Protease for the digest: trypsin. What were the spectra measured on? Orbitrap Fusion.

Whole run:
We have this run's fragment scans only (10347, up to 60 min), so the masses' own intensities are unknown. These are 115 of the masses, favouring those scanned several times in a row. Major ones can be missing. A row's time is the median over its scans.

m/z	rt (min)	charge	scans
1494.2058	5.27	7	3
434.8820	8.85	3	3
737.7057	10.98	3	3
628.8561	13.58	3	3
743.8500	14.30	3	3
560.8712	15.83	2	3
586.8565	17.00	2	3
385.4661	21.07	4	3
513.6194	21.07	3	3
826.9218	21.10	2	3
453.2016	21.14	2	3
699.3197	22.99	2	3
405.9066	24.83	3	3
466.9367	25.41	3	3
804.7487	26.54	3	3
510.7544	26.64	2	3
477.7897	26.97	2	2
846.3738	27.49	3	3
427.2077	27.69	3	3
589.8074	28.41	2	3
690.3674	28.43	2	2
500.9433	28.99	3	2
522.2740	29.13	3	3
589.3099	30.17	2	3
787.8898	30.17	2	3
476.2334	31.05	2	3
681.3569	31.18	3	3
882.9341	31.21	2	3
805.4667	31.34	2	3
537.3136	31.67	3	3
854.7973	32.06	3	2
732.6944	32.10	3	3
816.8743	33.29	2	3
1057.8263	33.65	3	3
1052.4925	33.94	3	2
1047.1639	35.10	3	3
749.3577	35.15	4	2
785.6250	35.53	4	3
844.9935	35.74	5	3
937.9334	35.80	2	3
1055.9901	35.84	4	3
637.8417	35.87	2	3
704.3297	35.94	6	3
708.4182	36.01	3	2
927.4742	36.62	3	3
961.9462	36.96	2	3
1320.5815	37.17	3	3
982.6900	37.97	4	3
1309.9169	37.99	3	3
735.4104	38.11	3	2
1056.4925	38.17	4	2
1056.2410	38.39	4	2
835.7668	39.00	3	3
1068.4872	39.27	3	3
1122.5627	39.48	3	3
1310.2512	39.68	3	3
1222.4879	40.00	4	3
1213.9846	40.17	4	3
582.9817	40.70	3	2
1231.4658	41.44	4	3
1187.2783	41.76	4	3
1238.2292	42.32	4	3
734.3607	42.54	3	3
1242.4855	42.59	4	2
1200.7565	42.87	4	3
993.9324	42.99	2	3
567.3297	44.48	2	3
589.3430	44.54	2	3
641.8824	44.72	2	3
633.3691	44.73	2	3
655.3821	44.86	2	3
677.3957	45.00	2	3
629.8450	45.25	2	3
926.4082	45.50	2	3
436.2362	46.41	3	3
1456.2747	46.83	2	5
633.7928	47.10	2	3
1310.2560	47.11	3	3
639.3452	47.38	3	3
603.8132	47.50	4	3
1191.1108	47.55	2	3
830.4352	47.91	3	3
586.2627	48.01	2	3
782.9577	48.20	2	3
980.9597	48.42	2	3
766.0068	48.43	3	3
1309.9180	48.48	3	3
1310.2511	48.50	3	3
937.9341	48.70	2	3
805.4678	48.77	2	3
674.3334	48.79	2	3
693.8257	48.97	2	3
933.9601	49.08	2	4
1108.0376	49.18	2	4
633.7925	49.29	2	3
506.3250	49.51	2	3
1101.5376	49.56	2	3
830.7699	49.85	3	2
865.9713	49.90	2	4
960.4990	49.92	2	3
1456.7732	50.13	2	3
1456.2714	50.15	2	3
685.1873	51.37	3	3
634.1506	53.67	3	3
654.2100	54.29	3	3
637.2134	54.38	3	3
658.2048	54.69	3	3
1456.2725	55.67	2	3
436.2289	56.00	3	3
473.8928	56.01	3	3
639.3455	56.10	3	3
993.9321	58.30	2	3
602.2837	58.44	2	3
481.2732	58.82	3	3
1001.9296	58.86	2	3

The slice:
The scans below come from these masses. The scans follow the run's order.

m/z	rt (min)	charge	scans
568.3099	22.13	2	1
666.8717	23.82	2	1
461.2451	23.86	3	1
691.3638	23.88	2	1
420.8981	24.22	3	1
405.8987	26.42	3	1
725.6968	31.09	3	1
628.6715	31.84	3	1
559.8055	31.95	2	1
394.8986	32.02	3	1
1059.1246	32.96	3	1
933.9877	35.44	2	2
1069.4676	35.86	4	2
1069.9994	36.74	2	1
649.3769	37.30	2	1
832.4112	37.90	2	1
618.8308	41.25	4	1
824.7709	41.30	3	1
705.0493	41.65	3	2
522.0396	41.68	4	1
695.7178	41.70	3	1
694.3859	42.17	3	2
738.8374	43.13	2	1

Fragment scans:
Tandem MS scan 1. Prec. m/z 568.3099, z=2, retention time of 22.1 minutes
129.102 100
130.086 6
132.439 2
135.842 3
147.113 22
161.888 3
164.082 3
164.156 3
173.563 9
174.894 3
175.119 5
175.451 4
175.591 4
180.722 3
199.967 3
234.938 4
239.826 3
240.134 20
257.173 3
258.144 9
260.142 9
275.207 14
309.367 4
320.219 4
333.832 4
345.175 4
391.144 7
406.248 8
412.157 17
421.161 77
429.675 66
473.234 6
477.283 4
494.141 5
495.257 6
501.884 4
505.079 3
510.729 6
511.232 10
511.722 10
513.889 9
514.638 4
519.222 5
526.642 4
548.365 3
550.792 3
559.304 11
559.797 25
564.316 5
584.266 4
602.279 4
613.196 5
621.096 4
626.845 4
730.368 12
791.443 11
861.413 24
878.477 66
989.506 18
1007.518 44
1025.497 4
Assigned peaks:
- y1, 147.113
- y2, 275.207
- y3, 406.248
- y4, 477.283
- y5, 564.316
- y8, 791.443
- y9, 878.477
- y10, 1007.518
- b2, 258.144
- b3, 345.175
- b8, 730.368
- b9, 861.413
- b10, 989.506
- b10++, 495.257
- y1-H2O, 129.102
- y1-NH3, 130.086
- b2-H2O, 240.134
- precursor-H2O++, 559.304
- precursor-NH3++, 559.797
- MK internal, 260.142
Potential peptides: {"KESGGLSAMKK": "very high, 99%"}

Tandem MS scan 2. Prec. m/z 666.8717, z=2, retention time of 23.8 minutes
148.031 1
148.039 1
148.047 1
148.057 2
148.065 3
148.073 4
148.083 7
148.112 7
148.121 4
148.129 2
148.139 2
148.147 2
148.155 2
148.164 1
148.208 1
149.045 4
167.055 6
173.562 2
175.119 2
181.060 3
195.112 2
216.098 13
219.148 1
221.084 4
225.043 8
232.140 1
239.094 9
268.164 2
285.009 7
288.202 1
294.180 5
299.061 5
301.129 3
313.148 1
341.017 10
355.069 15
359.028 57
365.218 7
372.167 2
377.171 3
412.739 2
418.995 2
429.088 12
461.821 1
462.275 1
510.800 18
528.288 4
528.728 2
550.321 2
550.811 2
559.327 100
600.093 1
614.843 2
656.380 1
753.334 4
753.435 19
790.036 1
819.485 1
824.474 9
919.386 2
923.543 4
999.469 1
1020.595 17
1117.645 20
Assigned peaks:
- y1, 175.119
- y5, 528.288
- y6, 656.380
- y7, 753.435
- y8, 824.474
- y8++, 412.739
- y9, 923.543
- y9++, 462.275
- y10, 1020.595
- y10++, 510.800
- y11, 1117.645
- y11++, 559.327
- b2, 216.098
- b3, 313.148
- y11-NH3++, 550.811
- y12-NH3++, 614.843
- PP internal, 195.112
- PVA internal, 268.164
- PPV internal, 294.180
- PPVA internal, 365.218
Potential peptides: {"SQPPVAPKPQGAR": "very high, 99%"}

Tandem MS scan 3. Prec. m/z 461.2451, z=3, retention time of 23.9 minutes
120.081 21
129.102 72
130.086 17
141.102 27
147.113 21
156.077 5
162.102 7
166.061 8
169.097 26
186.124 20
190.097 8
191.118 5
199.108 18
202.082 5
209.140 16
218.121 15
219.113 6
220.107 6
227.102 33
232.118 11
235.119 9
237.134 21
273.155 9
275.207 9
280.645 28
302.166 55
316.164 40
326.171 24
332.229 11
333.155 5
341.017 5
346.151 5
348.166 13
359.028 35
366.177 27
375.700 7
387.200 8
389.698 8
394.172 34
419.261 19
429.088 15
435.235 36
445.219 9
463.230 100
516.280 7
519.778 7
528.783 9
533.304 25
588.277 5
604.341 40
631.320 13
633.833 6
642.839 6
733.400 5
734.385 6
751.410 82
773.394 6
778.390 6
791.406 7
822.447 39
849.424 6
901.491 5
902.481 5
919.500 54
Assigned peaks:
- y1, 147.113
- y2, 275.207
- y3, 332.229
- y4, 419.261
- y5, 533.304
- y6, 604.341
- y7, 751.410
- y8, 822.447
- y9, 919.500
- y10++, 528.783
- y12++, 642.839
- b2, 227.102
- b3, 326.171
- b4, 463.230
- b4++, 232.118
- b5++, 280.645
- b6, 631.320
- b6++, 316.164
- b7, 778.390
- b7++, 389.698
- b8, 849.424
- y1-H2O, 129.102
- y1-NH3, 130.086
- y5-NH3, 516.280
- y7-H2O, 733.400
- y7-NH3, 734.385
- y9-H2O, 901.491
- y9-NH3, 902.481
- y10-H2O++, 519.778
- y12-H2O++, 633.833
- b4-H2O, 445.219
- a2, 199.108
- a4, 435.235
- PA-CO internal, 141.102
- PA internal, 169.097
- GK internal, 186.124
- AF-CO internal, 191.118
- NS internal, 202.082
- VH-CO internal, 209.140
- AF internal, 219.113
- HP internal, 235.119
- VH internal, 237.134
- SGK internal, 273.155
- FAN internal, 333.155
- EVH-H2O internal, 348.166
- EVH internal, 366.177
- PAFA internal, 387.200
- PAFANS internal, 588.277
- immonium F, 120.081
Potential peptides: {"PEVHPAFANSGKK": "very high, 99%"}

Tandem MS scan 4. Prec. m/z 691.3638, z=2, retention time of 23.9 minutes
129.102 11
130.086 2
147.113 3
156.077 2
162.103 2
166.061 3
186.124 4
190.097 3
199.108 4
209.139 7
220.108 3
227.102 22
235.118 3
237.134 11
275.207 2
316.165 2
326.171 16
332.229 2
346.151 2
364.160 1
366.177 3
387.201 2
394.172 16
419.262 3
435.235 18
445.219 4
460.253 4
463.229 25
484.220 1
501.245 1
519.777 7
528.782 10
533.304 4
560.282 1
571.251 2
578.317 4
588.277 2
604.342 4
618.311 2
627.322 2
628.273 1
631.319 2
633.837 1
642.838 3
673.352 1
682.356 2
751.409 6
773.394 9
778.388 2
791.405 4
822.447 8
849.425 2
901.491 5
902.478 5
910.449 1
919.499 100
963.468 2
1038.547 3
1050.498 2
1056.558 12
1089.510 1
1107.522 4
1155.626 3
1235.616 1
Same neutral mass as scan 3, at another charge and at about the same time. Shared peaks include that scan's y4, y5, y6, y7, y8, y9, y10++ and y12++.
Assigned peaks:
- y1, 147.113
- y2, 275.207
- y3, 332.229
- y4, 419.262
- y5, 533.304
- y6, 604.342
- y7, 751.409
- y8, 822.447
- y9, 919.499
- y9++, 460.253
- y10, 1056.558
- y10++, 528.782
- y11, 1155.626
- y11++, 578.317
- y12++, 642.838
- b2, 227.102
- b3, 326.171
- b4, 463.229
- b5, 560.282
- b6, 631.319
- b6++, 316.165
- b7, 778.388
- b8, 849.425
- b9, 963.468
- b10, 1050.498
- b11, 1107.522
- b12, 1235.616
- b12++, 618.311
- y1-H2O, 129.102
- y1-NH3, 130.086
- y9-H2O, 901.491
- y9-NH3, 902.478
- y10-H2O, 1038.547
- y10-H2O++, 519.777
- y12-H2O++, 633.837
- b4-H2O, 445.219
- b11-H2O, 1089.510
- a2, 199.108
- a4, 435.235
- precursor-H2O++, 682.356
- GK internal, 186.124
- VH-CO internal, 209.139
- HP internal, 235.118
- VH internal, 237.134
- EVH internal, 366.177
- PAFA internal, 387.201
- PAFAN internal, 501.245
- PAFANS internal, 588.277
Potential peptides: {"PEVHPAFANSGKK": "very high, 99%"}

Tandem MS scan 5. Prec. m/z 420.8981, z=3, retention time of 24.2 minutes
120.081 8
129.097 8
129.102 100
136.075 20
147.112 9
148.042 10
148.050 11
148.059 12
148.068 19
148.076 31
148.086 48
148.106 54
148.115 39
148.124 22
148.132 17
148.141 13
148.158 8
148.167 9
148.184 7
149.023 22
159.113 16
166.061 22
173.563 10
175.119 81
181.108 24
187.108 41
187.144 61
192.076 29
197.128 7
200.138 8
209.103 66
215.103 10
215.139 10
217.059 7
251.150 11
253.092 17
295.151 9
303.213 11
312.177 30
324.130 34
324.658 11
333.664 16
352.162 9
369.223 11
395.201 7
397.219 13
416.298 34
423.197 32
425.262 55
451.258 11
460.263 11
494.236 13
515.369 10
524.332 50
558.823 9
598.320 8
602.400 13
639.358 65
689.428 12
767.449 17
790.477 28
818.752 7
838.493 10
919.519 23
Assigned peaks:
- y1, 175.119
- y2, 312.177
- y3, 425.262
- y4, 524.332
- y5, 639.358
- y6, 767.449
- y7, 838.493
- y10+++, 397.219
- b2, 209.103
- b3, 324.130
- b4, 423.197
- b5, 494.236
- y2-NH3, 295.151
- a2, 181.108
- a4, 395.201
- HDV internal, 352.162
Potential peptides: {"AHDVAKDVLHR": "very high, 99%"}

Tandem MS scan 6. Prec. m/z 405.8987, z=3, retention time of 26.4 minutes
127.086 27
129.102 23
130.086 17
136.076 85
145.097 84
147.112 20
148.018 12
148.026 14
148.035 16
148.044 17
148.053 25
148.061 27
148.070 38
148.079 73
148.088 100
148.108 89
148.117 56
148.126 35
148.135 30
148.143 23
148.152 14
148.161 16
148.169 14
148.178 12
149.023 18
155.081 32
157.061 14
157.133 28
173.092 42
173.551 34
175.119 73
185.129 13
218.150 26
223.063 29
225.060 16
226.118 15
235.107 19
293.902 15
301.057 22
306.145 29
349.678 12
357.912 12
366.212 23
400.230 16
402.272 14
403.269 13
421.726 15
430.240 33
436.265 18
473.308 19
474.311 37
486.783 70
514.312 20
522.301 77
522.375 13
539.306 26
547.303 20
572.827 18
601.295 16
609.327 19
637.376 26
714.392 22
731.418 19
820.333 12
Assigned peaks:
- y1, 175.119
- y6, 731.418
- y6++, 366.212
- y7++, 430.240
- y8++, 486.783
- y9++, 522.301
- y10++, 572.827
- b2, 173.092
- y4-NH3, 514.312
- y6-NH3, 714.392
- y7-NH3++, 421.726
- b2-H2O, 155.081
- b3-H2O, 226.118
- a2, 145.097
Potential peptides: {"ATALQAESLRR": "very high, 99%"}

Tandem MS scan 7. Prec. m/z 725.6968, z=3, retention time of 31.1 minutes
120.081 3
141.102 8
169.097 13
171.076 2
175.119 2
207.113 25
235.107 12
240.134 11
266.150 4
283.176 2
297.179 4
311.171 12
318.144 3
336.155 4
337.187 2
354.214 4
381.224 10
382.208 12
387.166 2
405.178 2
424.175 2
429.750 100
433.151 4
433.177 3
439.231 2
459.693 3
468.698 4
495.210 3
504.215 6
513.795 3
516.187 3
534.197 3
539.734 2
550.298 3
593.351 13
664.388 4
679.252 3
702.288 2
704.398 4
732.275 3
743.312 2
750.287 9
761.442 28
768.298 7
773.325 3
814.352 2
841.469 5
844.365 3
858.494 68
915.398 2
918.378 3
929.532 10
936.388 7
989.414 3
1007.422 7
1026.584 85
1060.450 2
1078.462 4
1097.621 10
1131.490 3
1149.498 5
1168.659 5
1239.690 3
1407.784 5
Assigned peaks:
- y1, 175.119
- y5, 593.351
- y5++, 297.179
- y7, 761.442
- y7++, 381.224
- y8, 858.494
- y8++, 429.750
- y9, 929.532
- y10, 1026.584
- y10++, 513.795
- y11, 1097.621
- y12, 1168.659
- y13, 1239.690
- y15, 1407.784
- y15++, 704.398
- b2, 235.107
- b3, 336.155
- b8, 768.298
- b10, 936.388
- b11, 1007.422
- b12, 1078.462
- b13, 1149.498
- y8-NH3, 841.469
- b3-H2O, 318.144
- b4-H2O, 405.178
- b7-H2O, 679.252
- b8-H2O, 750.287
- b10-H2O, 918.378
- b11-H2O, 989.414
- b12-H2O, 1060.450
- b13-H2O, 1131.490
- a2, 207.113
- AP-CO internal, 141.102
- AP internal, 169.097
- APA internal, 240.134
- PAP internal, 266.150
- APAA internal, 311.171
- APAP internal, 337.187
- PAAAA internal, 382.208
- immonium F, 120.081
Potential peptides: {"SFTSGC[Carbamidomethyl]GAPAAAAPAPAPPHLAR": "moderate, 70%"}

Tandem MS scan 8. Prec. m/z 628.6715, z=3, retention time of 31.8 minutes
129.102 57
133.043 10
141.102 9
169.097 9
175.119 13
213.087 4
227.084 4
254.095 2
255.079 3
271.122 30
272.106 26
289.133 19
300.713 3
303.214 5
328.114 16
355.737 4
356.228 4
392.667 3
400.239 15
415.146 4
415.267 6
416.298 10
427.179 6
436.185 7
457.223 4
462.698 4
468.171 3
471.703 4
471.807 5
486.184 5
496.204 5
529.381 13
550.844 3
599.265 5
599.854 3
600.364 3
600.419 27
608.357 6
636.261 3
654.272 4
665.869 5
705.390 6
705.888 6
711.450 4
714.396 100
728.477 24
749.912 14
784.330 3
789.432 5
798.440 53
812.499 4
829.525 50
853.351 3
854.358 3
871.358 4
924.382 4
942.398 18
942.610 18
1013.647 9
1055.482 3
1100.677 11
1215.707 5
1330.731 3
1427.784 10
Assigned peaks:
- y1, 175.119
- y2, 303.214
- y3, 416.298
- y4, 529.381
- y5, 600.419
- y5++, 300.713
- y6, 728.477
- y7, 829.525
- y7++, 415.267
- y8, 942.610
- y8++, 471.807
- y9, 1013.647
- y10, 1100.677
- y10++, 550.844
- y11, 1215.707
- y11++, 608.357
- y12, 1330.731
- y12++, 665.869
- y13, 1427.784
- y13++, 714.396
- y14++, 749.912
- y15++, 798.440
- b2, 289.133
- b4, 457.223
- b7, 784.330
- b7++, 392.667
- b8, 871.358
- b8++, 436.185
- b9, 942.398
- b9++, 471.703
- b10, 1055.482
- y6-NH3, 711.450
- y6-NH3++, 356.228
- y7-NH3, 812.499
- y13-H2O++, 705.390
- y13-NH3++, 705.888
- y15-H2O++, 789.432
- b2-H2O, 271.122
- b2-NH3, 272.106
- b8-H2O, 853.351
- b8-H2O++, 427.179
- b9-H2O, 924.382
- b9-H2O++, 462.698
- a1, 133.043
- PA-CO internal, 141.102
- PA internal, 169.097
- PD internal, 213.087
- PDD internal, 328.114
- PDDS internal, 415.146
- PDDSA internal, 486.184
- PAPDD internal, 496.204
- PDDSAL internal, 599.265
Potential peptides: {"C[Carbamidomethyl]KPAPDDSALTQALLKR": "high, 95%"}

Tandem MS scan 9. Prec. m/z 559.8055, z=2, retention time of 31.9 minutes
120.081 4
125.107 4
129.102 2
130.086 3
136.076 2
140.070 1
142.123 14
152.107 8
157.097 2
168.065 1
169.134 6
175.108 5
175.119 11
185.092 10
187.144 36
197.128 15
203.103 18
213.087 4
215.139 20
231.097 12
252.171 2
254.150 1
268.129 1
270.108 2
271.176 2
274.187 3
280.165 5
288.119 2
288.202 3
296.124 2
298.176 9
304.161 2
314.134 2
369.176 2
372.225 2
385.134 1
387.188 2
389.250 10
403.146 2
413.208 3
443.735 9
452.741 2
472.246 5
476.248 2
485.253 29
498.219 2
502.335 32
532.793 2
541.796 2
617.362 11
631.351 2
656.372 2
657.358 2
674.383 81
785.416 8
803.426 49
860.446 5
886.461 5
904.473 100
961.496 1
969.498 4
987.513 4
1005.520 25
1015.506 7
Assigned peaks:
- y1, 175.119
- y2, 288.202
- y3, 389.250
- y4, 502.335
- y5, 617.362
- y6, 674.383
- y7, 803.426
- y8, 904.473
- y8++, 452.741
- y9, 1005.520
- b2, 215.139
- y2-NH3, 271.176
- y3-NH3, 372.225
- y6-H2O, 656.372
- y6-NH3, 657.358
- y7-H2O, 785.416
- y8-H2O, 886.461
- y8-H2O++, 443.735
- y9-H2O, 987.513
- b2-H2O, 197.128
- b3-H2O, 298.176
- a2, 187.144
- TT-CO internal, 175.108
- TT-H2O internal, 185.092
- TT internal, 203.103
- TE-H2O internal, 213.087
- TE internal, 231.097
- TEG-H2O internal, 270.108
- TEG internal, 288.119
- GDLT internal, 387.188
- TEGD internal, 403.146
Potential peptides: {"LTTEGDLTLR": "very high, 99%"}

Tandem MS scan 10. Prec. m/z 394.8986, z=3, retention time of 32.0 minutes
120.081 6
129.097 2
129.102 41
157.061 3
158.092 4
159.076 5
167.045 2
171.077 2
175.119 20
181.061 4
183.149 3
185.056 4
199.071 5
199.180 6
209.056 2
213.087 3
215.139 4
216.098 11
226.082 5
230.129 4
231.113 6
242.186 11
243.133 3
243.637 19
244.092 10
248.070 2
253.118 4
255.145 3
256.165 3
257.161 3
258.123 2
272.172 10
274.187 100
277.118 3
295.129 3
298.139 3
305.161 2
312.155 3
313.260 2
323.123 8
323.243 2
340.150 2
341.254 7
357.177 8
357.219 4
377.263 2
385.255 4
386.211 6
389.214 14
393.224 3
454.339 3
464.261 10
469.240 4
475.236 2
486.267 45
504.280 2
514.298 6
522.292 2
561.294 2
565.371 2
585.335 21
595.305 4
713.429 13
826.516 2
Assigned peaks:
- y1, 175.119
- y2, 274.187
- y3, 389.214
- y4, 486.267
- y4++, 243.637
- y5, 585.335
- y6, 713.429
- y6++, 357.219
- y7, 826.516
- b2, 244.092
- b3, 357.177
- y1-NH3, 158.092
- y2-NH3, 257.161
- y4-NH3, 469.240
- b2-H2O, 226.082
- b3-NH3, 340.150
- a2, 216.098
- PD internal, 213.087
- EL-CO internal, 215.139
- LK internal, 242.186
- EL internal, 243.133
- VPD internal, 312.155
- LKV internal, 341.254
- LLKV internal, 454.339
Potential peptides: {"NELLKVPDVR": "very high, 99%"}

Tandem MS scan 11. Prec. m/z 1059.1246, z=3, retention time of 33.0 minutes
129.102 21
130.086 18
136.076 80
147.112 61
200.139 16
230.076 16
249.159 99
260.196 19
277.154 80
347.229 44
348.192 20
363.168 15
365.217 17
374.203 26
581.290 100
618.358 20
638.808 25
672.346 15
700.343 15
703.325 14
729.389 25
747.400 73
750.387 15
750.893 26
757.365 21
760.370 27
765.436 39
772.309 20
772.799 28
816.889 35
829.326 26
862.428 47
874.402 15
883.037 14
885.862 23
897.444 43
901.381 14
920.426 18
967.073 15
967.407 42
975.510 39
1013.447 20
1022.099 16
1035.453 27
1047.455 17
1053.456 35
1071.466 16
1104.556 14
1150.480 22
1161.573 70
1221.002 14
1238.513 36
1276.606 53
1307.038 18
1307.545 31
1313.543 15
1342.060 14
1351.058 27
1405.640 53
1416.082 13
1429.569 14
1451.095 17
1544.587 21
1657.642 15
Assigned peaks:
- y1, 147.112
- y2, 260.196
- y3, 347.229
- y5, 618.358
- y6, 747.400
- y6++, 374.203
- y7, 862.428
- y8, 975.510
- y9, 1104.556
- y10, 1161.573
- y10++, 581.290
- y11, 1276.606
- y11++, 638.808
- y12, 1405.640
- y12++, 703.325
- y14++, 816.889
- y15++, 874.402
- y17++, 1013.447
- y21++, 1238.513
- y22++, 1307.038
- y25+++, 967.073
- b2, 277.154
- b3, 348.192
- b6, 700.343
- b7, 757.365
- b8, 920.426
- b9, 1035.453
- b10, 1150.480
- b11, 1313.543
- b13++, 772.309
- b14, 1657.642
- b14++, 829.326
- b15++, 885.862
- y1-H2O, 129.102
- y1-NH3, 130.086
- y6-H2O, 729.389
- y23-NH3++, 1342.060
- a2, 249.159
- a6, 672.346
- precursor-NH3+++, 1053.456
- DN internal, 230.076
- YAQ internal, 363.168
- immonium Y, 136.076
- y25+++ iso1, 967.407
- y22++ iso1, 1307.545
Potential peptides: {"LYAQSHGYDDYDDNLEDGEIDERDSLK": "very high, 99%"}

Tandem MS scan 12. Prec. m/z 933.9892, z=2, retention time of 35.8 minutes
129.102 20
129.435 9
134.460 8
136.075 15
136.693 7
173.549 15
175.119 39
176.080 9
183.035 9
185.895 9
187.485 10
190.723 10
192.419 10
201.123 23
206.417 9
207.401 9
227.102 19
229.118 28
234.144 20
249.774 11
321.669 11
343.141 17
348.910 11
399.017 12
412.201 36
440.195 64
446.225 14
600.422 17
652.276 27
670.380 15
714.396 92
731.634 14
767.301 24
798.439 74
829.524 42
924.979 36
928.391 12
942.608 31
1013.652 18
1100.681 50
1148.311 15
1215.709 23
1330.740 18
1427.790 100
Against scan 8, this peptide measures about 17.03 Da lighter. Shared peaks include scan 8's y8, y9, y10, y11, y12, y13, y13++ and y15++. Moved by the same mass: that scan's b4 to 440.195, b7 to 767.301.
Assigned peaks:
- y1, 175.119
- y5, 600.422
- y7, 829.524
- y8, 942.608
- y9, 1013.652
- y10, 1100.681
- y11, 1215.709
- y12, 1330.740
- y13, 1427.790
- y13++, 714.396
- y15++, 798.439
- b4, 440.195
- b6, 652.276
- b7, 767.301
- a4, 412.201
- precursor-H2O++, 924.979
Potential peptides: {"C[Pyro-carbamidomethyl]KPAPDDSALTQALLKR": "moderate, 75%"}

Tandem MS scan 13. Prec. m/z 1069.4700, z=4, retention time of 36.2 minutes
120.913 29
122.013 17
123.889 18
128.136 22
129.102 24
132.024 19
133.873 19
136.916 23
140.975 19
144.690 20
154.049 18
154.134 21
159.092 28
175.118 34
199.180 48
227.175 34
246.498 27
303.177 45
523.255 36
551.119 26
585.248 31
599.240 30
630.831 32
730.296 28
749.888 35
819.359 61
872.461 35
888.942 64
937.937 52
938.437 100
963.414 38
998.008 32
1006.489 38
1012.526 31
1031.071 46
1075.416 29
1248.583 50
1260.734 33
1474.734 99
Assigned peaks: -
Potential peptides: unidentified

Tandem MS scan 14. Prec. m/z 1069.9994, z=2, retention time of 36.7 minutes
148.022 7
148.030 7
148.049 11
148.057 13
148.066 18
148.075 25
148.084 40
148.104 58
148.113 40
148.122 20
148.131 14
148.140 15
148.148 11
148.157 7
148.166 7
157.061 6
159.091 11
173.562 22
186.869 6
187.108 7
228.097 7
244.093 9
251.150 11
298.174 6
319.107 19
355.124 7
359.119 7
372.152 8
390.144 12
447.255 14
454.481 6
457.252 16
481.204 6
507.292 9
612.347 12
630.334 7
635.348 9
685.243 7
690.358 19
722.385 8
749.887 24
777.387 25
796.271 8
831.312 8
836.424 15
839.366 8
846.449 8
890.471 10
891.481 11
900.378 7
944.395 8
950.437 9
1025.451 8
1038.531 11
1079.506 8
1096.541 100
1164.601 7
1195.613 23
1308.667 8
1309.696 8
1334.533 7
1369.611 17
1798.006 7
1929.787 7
Assigned peaks:
- y4, 507.292
- y6, 635.348
- y7, 722.385
- y8, 836.424
- y10, 1096.541
- y11, 1195.613
- b8, 831.312
- b9, 944.395
- y10-NH3, 1079.506
- b7-H2O, 685.243
- b10-H2O, 1025.451
- EGG internal, 244.093
- GGED internal, 359.119
- DQQ internal, 372.152
Potential peptides: {"SEGGEDQQLVPYNSGAFNVK": "high, 90%"}

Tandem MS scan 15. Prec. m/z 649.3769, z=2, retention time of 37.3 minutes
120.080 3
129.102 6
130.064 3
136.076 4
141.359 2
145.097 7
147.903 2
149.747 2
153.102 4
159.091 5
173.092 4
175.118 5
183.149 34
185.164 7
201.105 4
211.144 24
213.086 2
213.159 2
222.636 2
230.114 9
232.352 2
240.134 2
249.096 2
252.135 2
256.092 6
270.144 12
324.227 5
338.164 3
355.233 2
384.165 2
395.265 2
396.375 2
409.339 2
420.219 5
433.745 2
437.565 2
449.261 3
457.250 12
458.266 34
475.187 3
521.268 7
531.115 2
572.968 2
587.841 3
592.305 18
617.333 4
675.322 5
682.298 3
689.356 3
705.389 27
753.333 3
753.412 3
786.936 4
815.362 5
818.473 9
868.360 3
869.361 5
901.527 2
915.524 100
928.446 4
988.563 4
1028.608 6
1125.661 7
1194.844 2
Assigned peaks:
- y1, 175.118
- y4, 420.219
- y5, 521.268
- y6, 592.305
- y7, 705.389
- y8, 818.473
- y9, 915.524
- y9++, 458.266
- y10, 1028.608
- y11, 1125.661
- b2, 173.092
- b3, 270.144
- y9-H2O++, 449.261
- b3-H2O, 252.135
- a2, 145.097
- PL-CO internal, 183.149
- PL internal, 211.144
- ATG internal, 230.114
- LPL internal, 324.227
- PLLA internal, 395.265
Potential peptides: {"TAPLPLLATGTSR": "very high, 99%"}

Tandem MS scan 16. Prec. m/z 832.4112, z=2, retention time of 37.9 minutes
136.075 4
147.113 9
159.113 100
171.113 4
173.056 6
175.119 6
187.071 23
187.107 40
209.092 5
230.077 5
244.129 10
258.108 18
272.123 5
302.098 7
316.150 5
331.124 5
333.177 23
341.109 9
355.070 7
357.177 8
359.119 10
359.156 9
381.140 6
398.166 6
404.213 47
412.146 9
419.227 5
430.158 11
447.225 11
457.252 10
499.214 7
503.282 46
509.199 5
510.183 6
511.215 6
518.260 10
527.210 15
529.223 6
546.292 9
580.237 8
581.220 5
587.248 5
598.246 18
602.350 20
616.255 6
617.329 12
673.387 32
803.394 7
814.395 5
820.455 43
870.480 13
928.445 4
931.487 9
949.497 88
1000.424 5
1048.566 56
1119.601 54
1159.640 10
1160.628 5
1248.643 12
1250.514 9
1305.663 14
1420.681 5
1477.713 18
Assigned peaks:
- y1, 147.113
- y3, 333.177
- y4, 404.213
- y5, 503.282
- y6, 602.350
- y7, 673.387
- y8, 820.455
- y9, 949.497
- y10, 1048.566
- y11, 1119.601
- y12, 1248.643
- y13, 1305.663
- y14, 1420.681
- y15, 1477.713
- b2, 187.107
- b3, 244.129
- b4, 359.156
- b7, 616.255
- y3-NH3, 316.150
- y9-H2O, 931.487
- b5-H2O, 398.166
- b6-H2O, 527.210
- b7-H2O, 598.246
- a2, 159.113
- AV internal, 171.113
- GD internal, 173.056
- GE internal, 187.071
- GDG internal, 230.077
- GEA internal, 258.108
- VGD internal, 272.123
- DGE internal, 302.098
- GEAV internal, 357.177
- GDGE internal, 359.119
- AVEF internal, 447.225
Potential peptides: {"SVGDGEAVEFAVVAGEK": "very high, 99%"}

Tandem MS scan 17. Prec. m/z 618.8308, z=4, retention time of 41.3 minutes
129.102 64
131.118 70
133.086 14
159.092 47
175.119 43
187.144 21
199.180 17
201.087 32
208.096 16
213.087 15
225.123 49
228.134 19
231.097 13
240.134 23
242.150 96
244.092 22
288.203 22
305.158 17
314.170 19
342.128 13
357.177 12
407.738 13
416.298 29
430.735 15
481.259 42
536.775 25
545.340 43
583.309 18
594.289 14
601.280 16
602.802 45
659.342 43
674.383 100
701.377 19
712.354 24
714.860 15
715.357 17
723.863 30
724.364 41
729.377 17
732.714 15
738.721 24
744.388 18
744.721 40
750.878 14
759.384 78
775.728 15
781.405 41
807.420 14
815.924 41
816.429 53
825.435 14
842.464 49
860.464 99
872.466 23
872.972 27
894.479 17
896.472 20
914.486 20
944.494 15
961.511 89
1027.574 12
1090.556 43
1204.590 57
Assigned peaks:
- y1, 175.119
- y2, 288.203
- y3, 416.298
- y4, 545.340
- y5, 674.383
- y6, 860.464
- y6++, 430.735
- y7, 961.511
- y7++, 481.259
- y8, 1090.556
- y9, 1204.590
- y9++, 602.802
- y10++, 659.342
- y11++, 723.863
- y12++, 759.384
- y13++, 815.924
- y14++, 872.466
- y17+++, 701.377
- y18+++, 744.388
- b2, 242.150
- b5, 601.280
- b6, 729.377
- b7, 842.464
- y8-H2O++, 536.775
- y9-NH3++, 594.289
- y11-H2O++, 714.860
- y11-NH3++, 715.357
- b2-NH3, 225.123
- b6-NH3, 712.354
- b7-NH3, 825.435
- AE internal, 201.087
- ET-H2O internal, 213.087
- LN internal, 228.134
- ET internal, 231.097
- NE internal, 244.092
- IAE internal, 314.170
- ELN internal, 357.177
- immonium W, 159.092
- y11++ iso1, 724.364
- y18+++ iso1, 744.721
- y13++ iso1, 816.429
- y14++ iso1, 872.972
Potential peptides: {"LQETEKIIAELNETWEEKLR": "very high, 99%"}

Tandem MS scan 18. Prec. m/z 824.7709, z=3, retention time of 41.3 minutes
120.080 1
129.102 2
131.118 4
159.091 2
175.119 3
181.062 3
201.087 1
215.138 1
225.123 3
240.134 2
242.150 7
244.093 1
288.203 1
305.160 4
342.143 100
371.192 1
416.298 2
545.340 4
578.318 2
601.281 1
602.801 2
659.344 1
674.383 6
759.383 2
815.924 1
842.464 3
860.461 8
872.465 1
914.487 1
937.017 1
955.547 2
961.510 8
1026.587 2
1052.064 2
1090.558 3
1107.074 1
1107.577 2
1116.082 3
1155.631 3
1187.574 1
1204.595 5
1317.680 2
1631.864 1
Same neutral mass as scan 17, at another charge and at about the same time. Recurring here: that scan's y7, y8, y9, y9++, y10++, y12++, y13++ and y14++.
Assigned peaks:
- y1, 175.119
- y2, 288.203
- y3, 416.298
- y4, 545.340
- y5, 674.383
- y6, 860.461
- y7, 961.510
- y8, 1090.558
- y9, 1204.595
- y9++, 602.801
- y10, 1317.680
- y10++, 659.344
- y12++, 759.383
- y13++, 815.924
- y14++, 872.465
- y18++, 1116.082
- b2, 242.150
- b3, 371.192
- b5, 601.281
- b7, 842.464
- b8, 955.547
- b9, 1026.587
- b10, 1155.631
- b10++, 578.318
- y9-NH3, 1187.574
- y18-H2O++, 1107.074
- y18-NH3++, 1107.577
- b2-NH3, 225.123
- immonium W, 159.091
Potential peptides: {"LQETEKIIAELNETWEEKLR": "very high, 99%"}

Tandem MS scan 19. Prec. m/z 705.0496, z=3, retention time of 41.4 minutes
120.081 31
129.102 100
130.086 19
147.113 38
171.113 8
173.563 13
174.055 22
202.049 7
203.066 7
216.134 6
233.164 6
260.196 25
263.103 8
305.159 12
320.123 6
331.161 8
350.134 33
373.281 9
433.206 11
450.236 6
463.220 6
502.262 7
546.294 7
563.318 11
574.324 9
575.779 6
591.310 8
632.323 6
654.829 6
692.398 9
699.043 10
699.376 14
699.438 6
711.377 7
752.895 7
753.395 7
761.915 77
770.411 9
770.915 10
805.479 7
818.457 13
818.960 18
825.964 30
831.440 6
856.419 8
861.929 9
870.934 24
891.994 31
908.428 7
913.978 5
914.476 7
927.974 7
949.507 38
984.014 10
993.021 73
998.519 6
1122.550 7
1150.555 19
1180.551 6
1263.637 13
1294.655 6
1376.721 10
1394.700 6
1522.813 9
Assigned peaks:
- y1, 147.113
- y2, 260.196
- y3, 373.281
- y5, 692.398
- y6, 805.479
- y12++, 761.915
- y13++, 818.457
- y14++, 891.994
- y15++, 949.507
- y16++, 993.021
- b2, 216.134
- b3, 331.161
- b5, 591.310
- b9, 1122.550
- b11++, 654.829
- b12++, 711.377
- b14++, 870.934
- b16++, 984.014
- y1-H2O, 129.102
- y1-NH3, 130.086
- y4-NH3, 574.324
- b13-H2O++, 752.895
- b14-H2O++, 861.929
- a5, 563.318
- precursor-H2O+++, 699.043
- precursor-NH3+++, 699.376
- SD internal, 203.066
- DF internal, 263.103
- TW[Dioxidation] internal, 320.123
- SDF internal, 350.134
- LTW[Dioxidation] internal, 433.206
- SDFI internal, 463.220
- LTW[Dioxidation]L internal, 546.294
- immonium F, 120.081
- b13-H2O++ iso1, 753.395
- y13++ iso1, 818.960
Potential peptides: {"KSDFIPYRDSVLTW[Dioxidation]LLK": "high, 90%"}

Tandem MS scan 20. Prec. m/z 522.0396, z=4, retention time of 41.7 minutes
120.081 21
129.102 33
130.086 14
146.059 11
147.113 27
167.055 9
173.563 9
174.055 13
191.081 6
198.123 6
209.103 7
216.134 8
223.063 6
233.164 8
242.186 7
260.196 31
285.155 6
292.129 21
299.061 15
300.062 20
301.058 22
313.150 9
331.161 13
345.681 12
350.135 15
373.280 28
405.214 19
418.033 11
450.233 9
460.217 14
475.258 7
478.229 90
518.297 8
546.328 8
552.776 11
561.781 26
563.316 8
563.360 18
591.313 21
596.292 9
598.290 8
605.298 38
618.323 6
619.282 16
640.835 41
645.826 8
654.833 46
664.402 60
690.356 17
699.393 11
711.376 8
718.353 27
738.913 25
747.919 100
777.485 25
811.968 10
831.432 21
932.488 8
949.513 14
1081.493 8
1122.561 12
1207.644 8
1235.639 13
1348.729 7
Against scan 19, the neutral mass is about 28.00 Da lighter. The peaks in common include scan 19's b3, b5, b9, b11++, b12++, y1, y2 and y3. Moved by the same mass, divided by the ion's charge: scan 19's y5 to 664.402, y6 to 777.485, y12++ to 747.919.
Assigned peaks:
- y1, 147.113
- y2, 260.196
- y3, 373.280
- y4, 563.360
- y5, 664.402
- y6, 777.485
- y11++, 699.393
- y12++, 747.919
- b2, 216.134
- b3, 331.161
- b4, 478.229
- b5, 591.313
- b9, 1122.561
- b9++, 561.781
- b10++, 605.298
- b11++, 654.833
- b12++, 711.376
- y1-H2O, 129.102
- y1-NH3, 130.086
- y2-H2O, 242.186
- y4-NH3, 546.328
- y12-H2O++, 738.913
- b2-H2O, 198.123
- b3-H2O, 313.150
- b4-H2O, 460.217
- b9-H2O++, 552.776
- b10-H2O++, 596.292
- b11-H2O++, 645.826
- a4, 450.233
- a5, 563.316
- TW[Trp->Kynurenin] internal, 292.129
- SDF internal, 350.135
- LTW[Trp->Kynurenin] internal, 405.214
- LTW[Trp->Kynurenin]L internal, 518.297
- PYRDS internal, 619.282
- PYRDSV internal, 718.353
- immonium F, 120.081
Potential peptides: {"KSDFIPYRDSVLTW[Trp->Kynurenin]LLK": "high, 90%"}

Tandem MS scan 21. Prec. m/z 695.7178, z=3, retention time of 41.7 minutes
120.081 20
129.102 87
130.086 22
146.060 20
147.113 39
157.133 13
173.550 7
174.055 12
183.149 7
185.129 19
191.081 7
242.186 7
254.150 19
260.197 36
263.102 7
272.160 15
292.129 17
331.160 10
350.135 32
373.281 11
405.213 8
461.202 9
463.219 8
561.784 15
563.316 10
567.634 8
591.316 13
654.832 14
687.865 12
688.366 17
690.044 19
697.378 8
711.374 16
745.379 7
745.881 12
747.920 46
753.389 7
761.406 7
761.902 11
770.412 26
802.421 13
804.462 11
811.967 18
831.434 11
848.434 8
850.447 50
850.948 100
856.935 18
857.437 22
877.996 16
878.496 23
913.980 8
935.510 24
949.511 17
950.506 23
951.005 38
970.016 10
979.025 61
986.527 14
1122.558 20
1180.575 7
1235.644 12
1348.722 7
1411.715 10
Same neutral mass as scan 20, in a different charge state and at about the same time. Shared peaks include scan 20's b9, b9++, b11++, b12++, y1, y2, y3 and y12++.
Assigned peaks:
- y1, 147.113
- y2, 260.197
- y3, 373.281
- y12++, 747.920
- y13++, 804.462
- y14++, 877.996
- y15++, 935.510
- y16++, 979.025
- b3, 331.160
- b5, 591.316
- b6, 688.366
- b9, 1122.558
- b9++, 561.784
- b11++, 654.832
- b12++, 711.374
- b13++, 761.902
- b14++, 856.935
- b16++, 970.016
- y1-H2O, 129.102
- y1-NH3, 130.086
- y2-H2O, 242.186
- b4-NH3, 461.202
- b13-NH3++, 753.389
- a5, 563.316
- precursor-NH3+++, 690.044
- SDF internal, 350.135
- LTW[Trp->Kynurenin] internal, 405.213
- SDFI internal, 463.219
- immonium F, 120.081
- b14++ iso1, 857.437
- y14++ iso1, 878.496
Potential peptides: {"KSDFIPYRDSVLTW[Trp->Kynurenin]LLK": "high, 90%"}

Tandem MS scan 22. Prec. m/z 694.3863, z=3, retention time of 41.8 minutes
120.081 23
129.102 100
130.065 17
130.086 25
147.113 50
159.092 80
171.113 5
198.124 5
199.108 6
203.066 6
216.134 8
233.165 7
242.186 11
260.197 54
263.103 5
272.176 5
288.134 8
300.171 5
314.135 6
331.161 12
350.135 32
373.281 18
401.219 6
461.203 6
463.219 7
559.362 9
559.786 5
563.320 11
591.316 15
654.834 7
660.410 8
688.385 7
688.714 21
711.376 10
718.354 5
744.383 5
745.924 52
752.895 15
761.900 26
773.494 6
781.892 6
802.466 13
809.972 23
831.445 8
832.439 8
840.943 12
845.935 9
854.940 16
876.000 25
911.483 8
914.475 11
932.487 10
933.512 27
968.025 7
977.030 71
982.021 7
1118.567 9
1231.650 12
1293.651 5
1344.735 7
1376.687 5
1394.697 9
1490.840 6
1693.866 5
Against scan 20, this peptide measures about 3.99 Da lighter. Shared peaks include that scan's b2, b3, b5, b11++, b12++, y1, y2 and y3. Shifted by that mass, divided by the ion's charge: scan 20's y4 to 559.362, y5 to 660.410, y6 to 773.494, y12++ to 745.924.
Assigned peaks:
- y1, 147.113
- y2, 260.197
- y3, 373.281
- y4, 559.362
- y5, 660.410
- y6, 773.494
- y12, 1490.840
- y12++, 745.924
- y13++, 802.466
- y14++, 876.000
- y15++, 933.512
- y16++, 977.030
- b2, 216.134
- b3, 331.161
- b5, 591.316
- b11++, 654.834
- b12++, 711.376
- b13++, 761.900
- b14++, 854.940
- b15++, 911.483
- b16++, 968.025
- y1-H2O, 129.102
- y1-NH3, 130.086
- y2-H2O, 242.186
- b2-H2O, 198.124
- b2-NH3, 199.108
- b3-NH3, 314.135
- b4-NH3, 461.203
- b13-H2O++, 752.895
- b14-H2O++, 845.935
- a5, 563.320
- precursor-H2O+++, 688.385
- precursor-NH3+++, 688.714
- SD internal, 203.066
- DF internal, 263.103
- WL-CO internal, 272.176
- TW internal, 288.134
- WL internal, 300.171
- SDF internal, 350.135
- LTW internal, 401.219
- SDFI internal, 463.219
- PYRDSV internal, 718.354
- immonium F, 120.081
- immonium W, 159.092
Potential peptides: {"KSDFIPYRDSVLTWLLK": "very high, 99%"}

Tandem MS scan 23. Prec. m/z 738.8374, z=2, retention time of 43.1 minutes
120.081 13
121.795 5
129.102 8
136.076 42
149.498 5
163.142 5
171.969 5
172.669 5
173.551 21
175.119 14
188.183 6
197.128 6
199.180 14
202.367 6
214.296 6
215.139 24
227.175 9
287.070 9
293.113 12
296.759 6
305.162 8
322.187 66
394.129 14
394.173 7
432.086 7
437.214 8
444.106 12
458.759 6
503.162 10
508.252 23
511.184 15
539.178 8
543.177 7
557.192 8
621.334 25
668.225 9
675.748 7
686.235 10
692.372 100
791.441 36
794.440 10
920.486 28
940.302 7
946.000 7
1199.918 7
Assigned peaks:
- y1, 175.119
- y2, 322.187
- y3, 437.214
- y4, 508.252
- y5, 621.334
- y6, 692.372
- y7, 791.441
- y8, 920.486
- b3, 394.129
- b4, 557.192
- b5, 686.235
- y2-NH3, 305.162
- b4-H2O, 539.178
- b5-H2O, 668.225
- a2, 215.139
- YE internal, 293.113
- C[Trioxidation]YE internal, 444.106
- C[Trioxidation]YEV internal, 543.177
- immonium F, 120.081
- immonium Y, 136.076
Potential peptides: {"EIC[Trioxidation]YEVALADFR": "high, 85%"}

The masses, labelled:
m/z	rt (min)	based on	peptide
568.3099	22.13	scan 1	KESGGLSAMKK
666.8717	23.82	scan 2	SQPPVAPKPQGAR
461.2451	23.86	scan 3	PEVHPAFANSGKK
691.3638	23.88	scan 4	PEVHPAFANSGKK
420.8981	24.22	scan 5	AHDVAKDVLHR
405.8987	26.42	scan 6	ATALQAESLRR
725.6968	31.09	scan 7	SFTSGC[Carbamidomethyl]GAPAAAAPAPAPPHLAR (uncertain)
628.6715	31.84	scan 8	C[Carbamidomethyl]KPAPDDSALTQALLKR
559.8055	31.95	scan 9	LTTEGDLTLR
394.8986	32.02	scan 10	NELLKVPDVR
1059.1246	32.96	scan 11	LYAQSHGYDDYDDNLEDGEIDERDSLK
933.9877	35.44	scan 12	C[Pyro-carbamidomethyl]KPAPDDSALTQALLKR (uncertain)
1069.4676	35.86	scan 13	unlabelled
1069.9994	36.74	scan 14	SEGGEDQQLVPYNSGAFNVK
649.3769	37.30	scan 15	TAPLPLLATGTSR
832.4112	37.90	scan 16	SVGDGEAVEFAVVAGEK
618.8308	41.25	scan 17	LQETEKIIAELNETWEEKLR
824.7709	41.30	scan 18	LQETEKIIAELNETWEEKLR
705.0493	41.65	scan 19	KSDFIPYRDSVLTW[Dioxidation]LLK
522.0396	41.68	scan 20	KSDFIPYRDSVLTW[Trp->Kynurenin]LLK
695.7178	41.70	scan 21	KSDFIPYRDSVLTW[Trp->Kynurenin]LLK
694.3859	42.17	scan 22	KSDFIPYRDSVLTWLLK
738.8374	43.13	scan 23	EIC[Trioxidation]YEVALADFR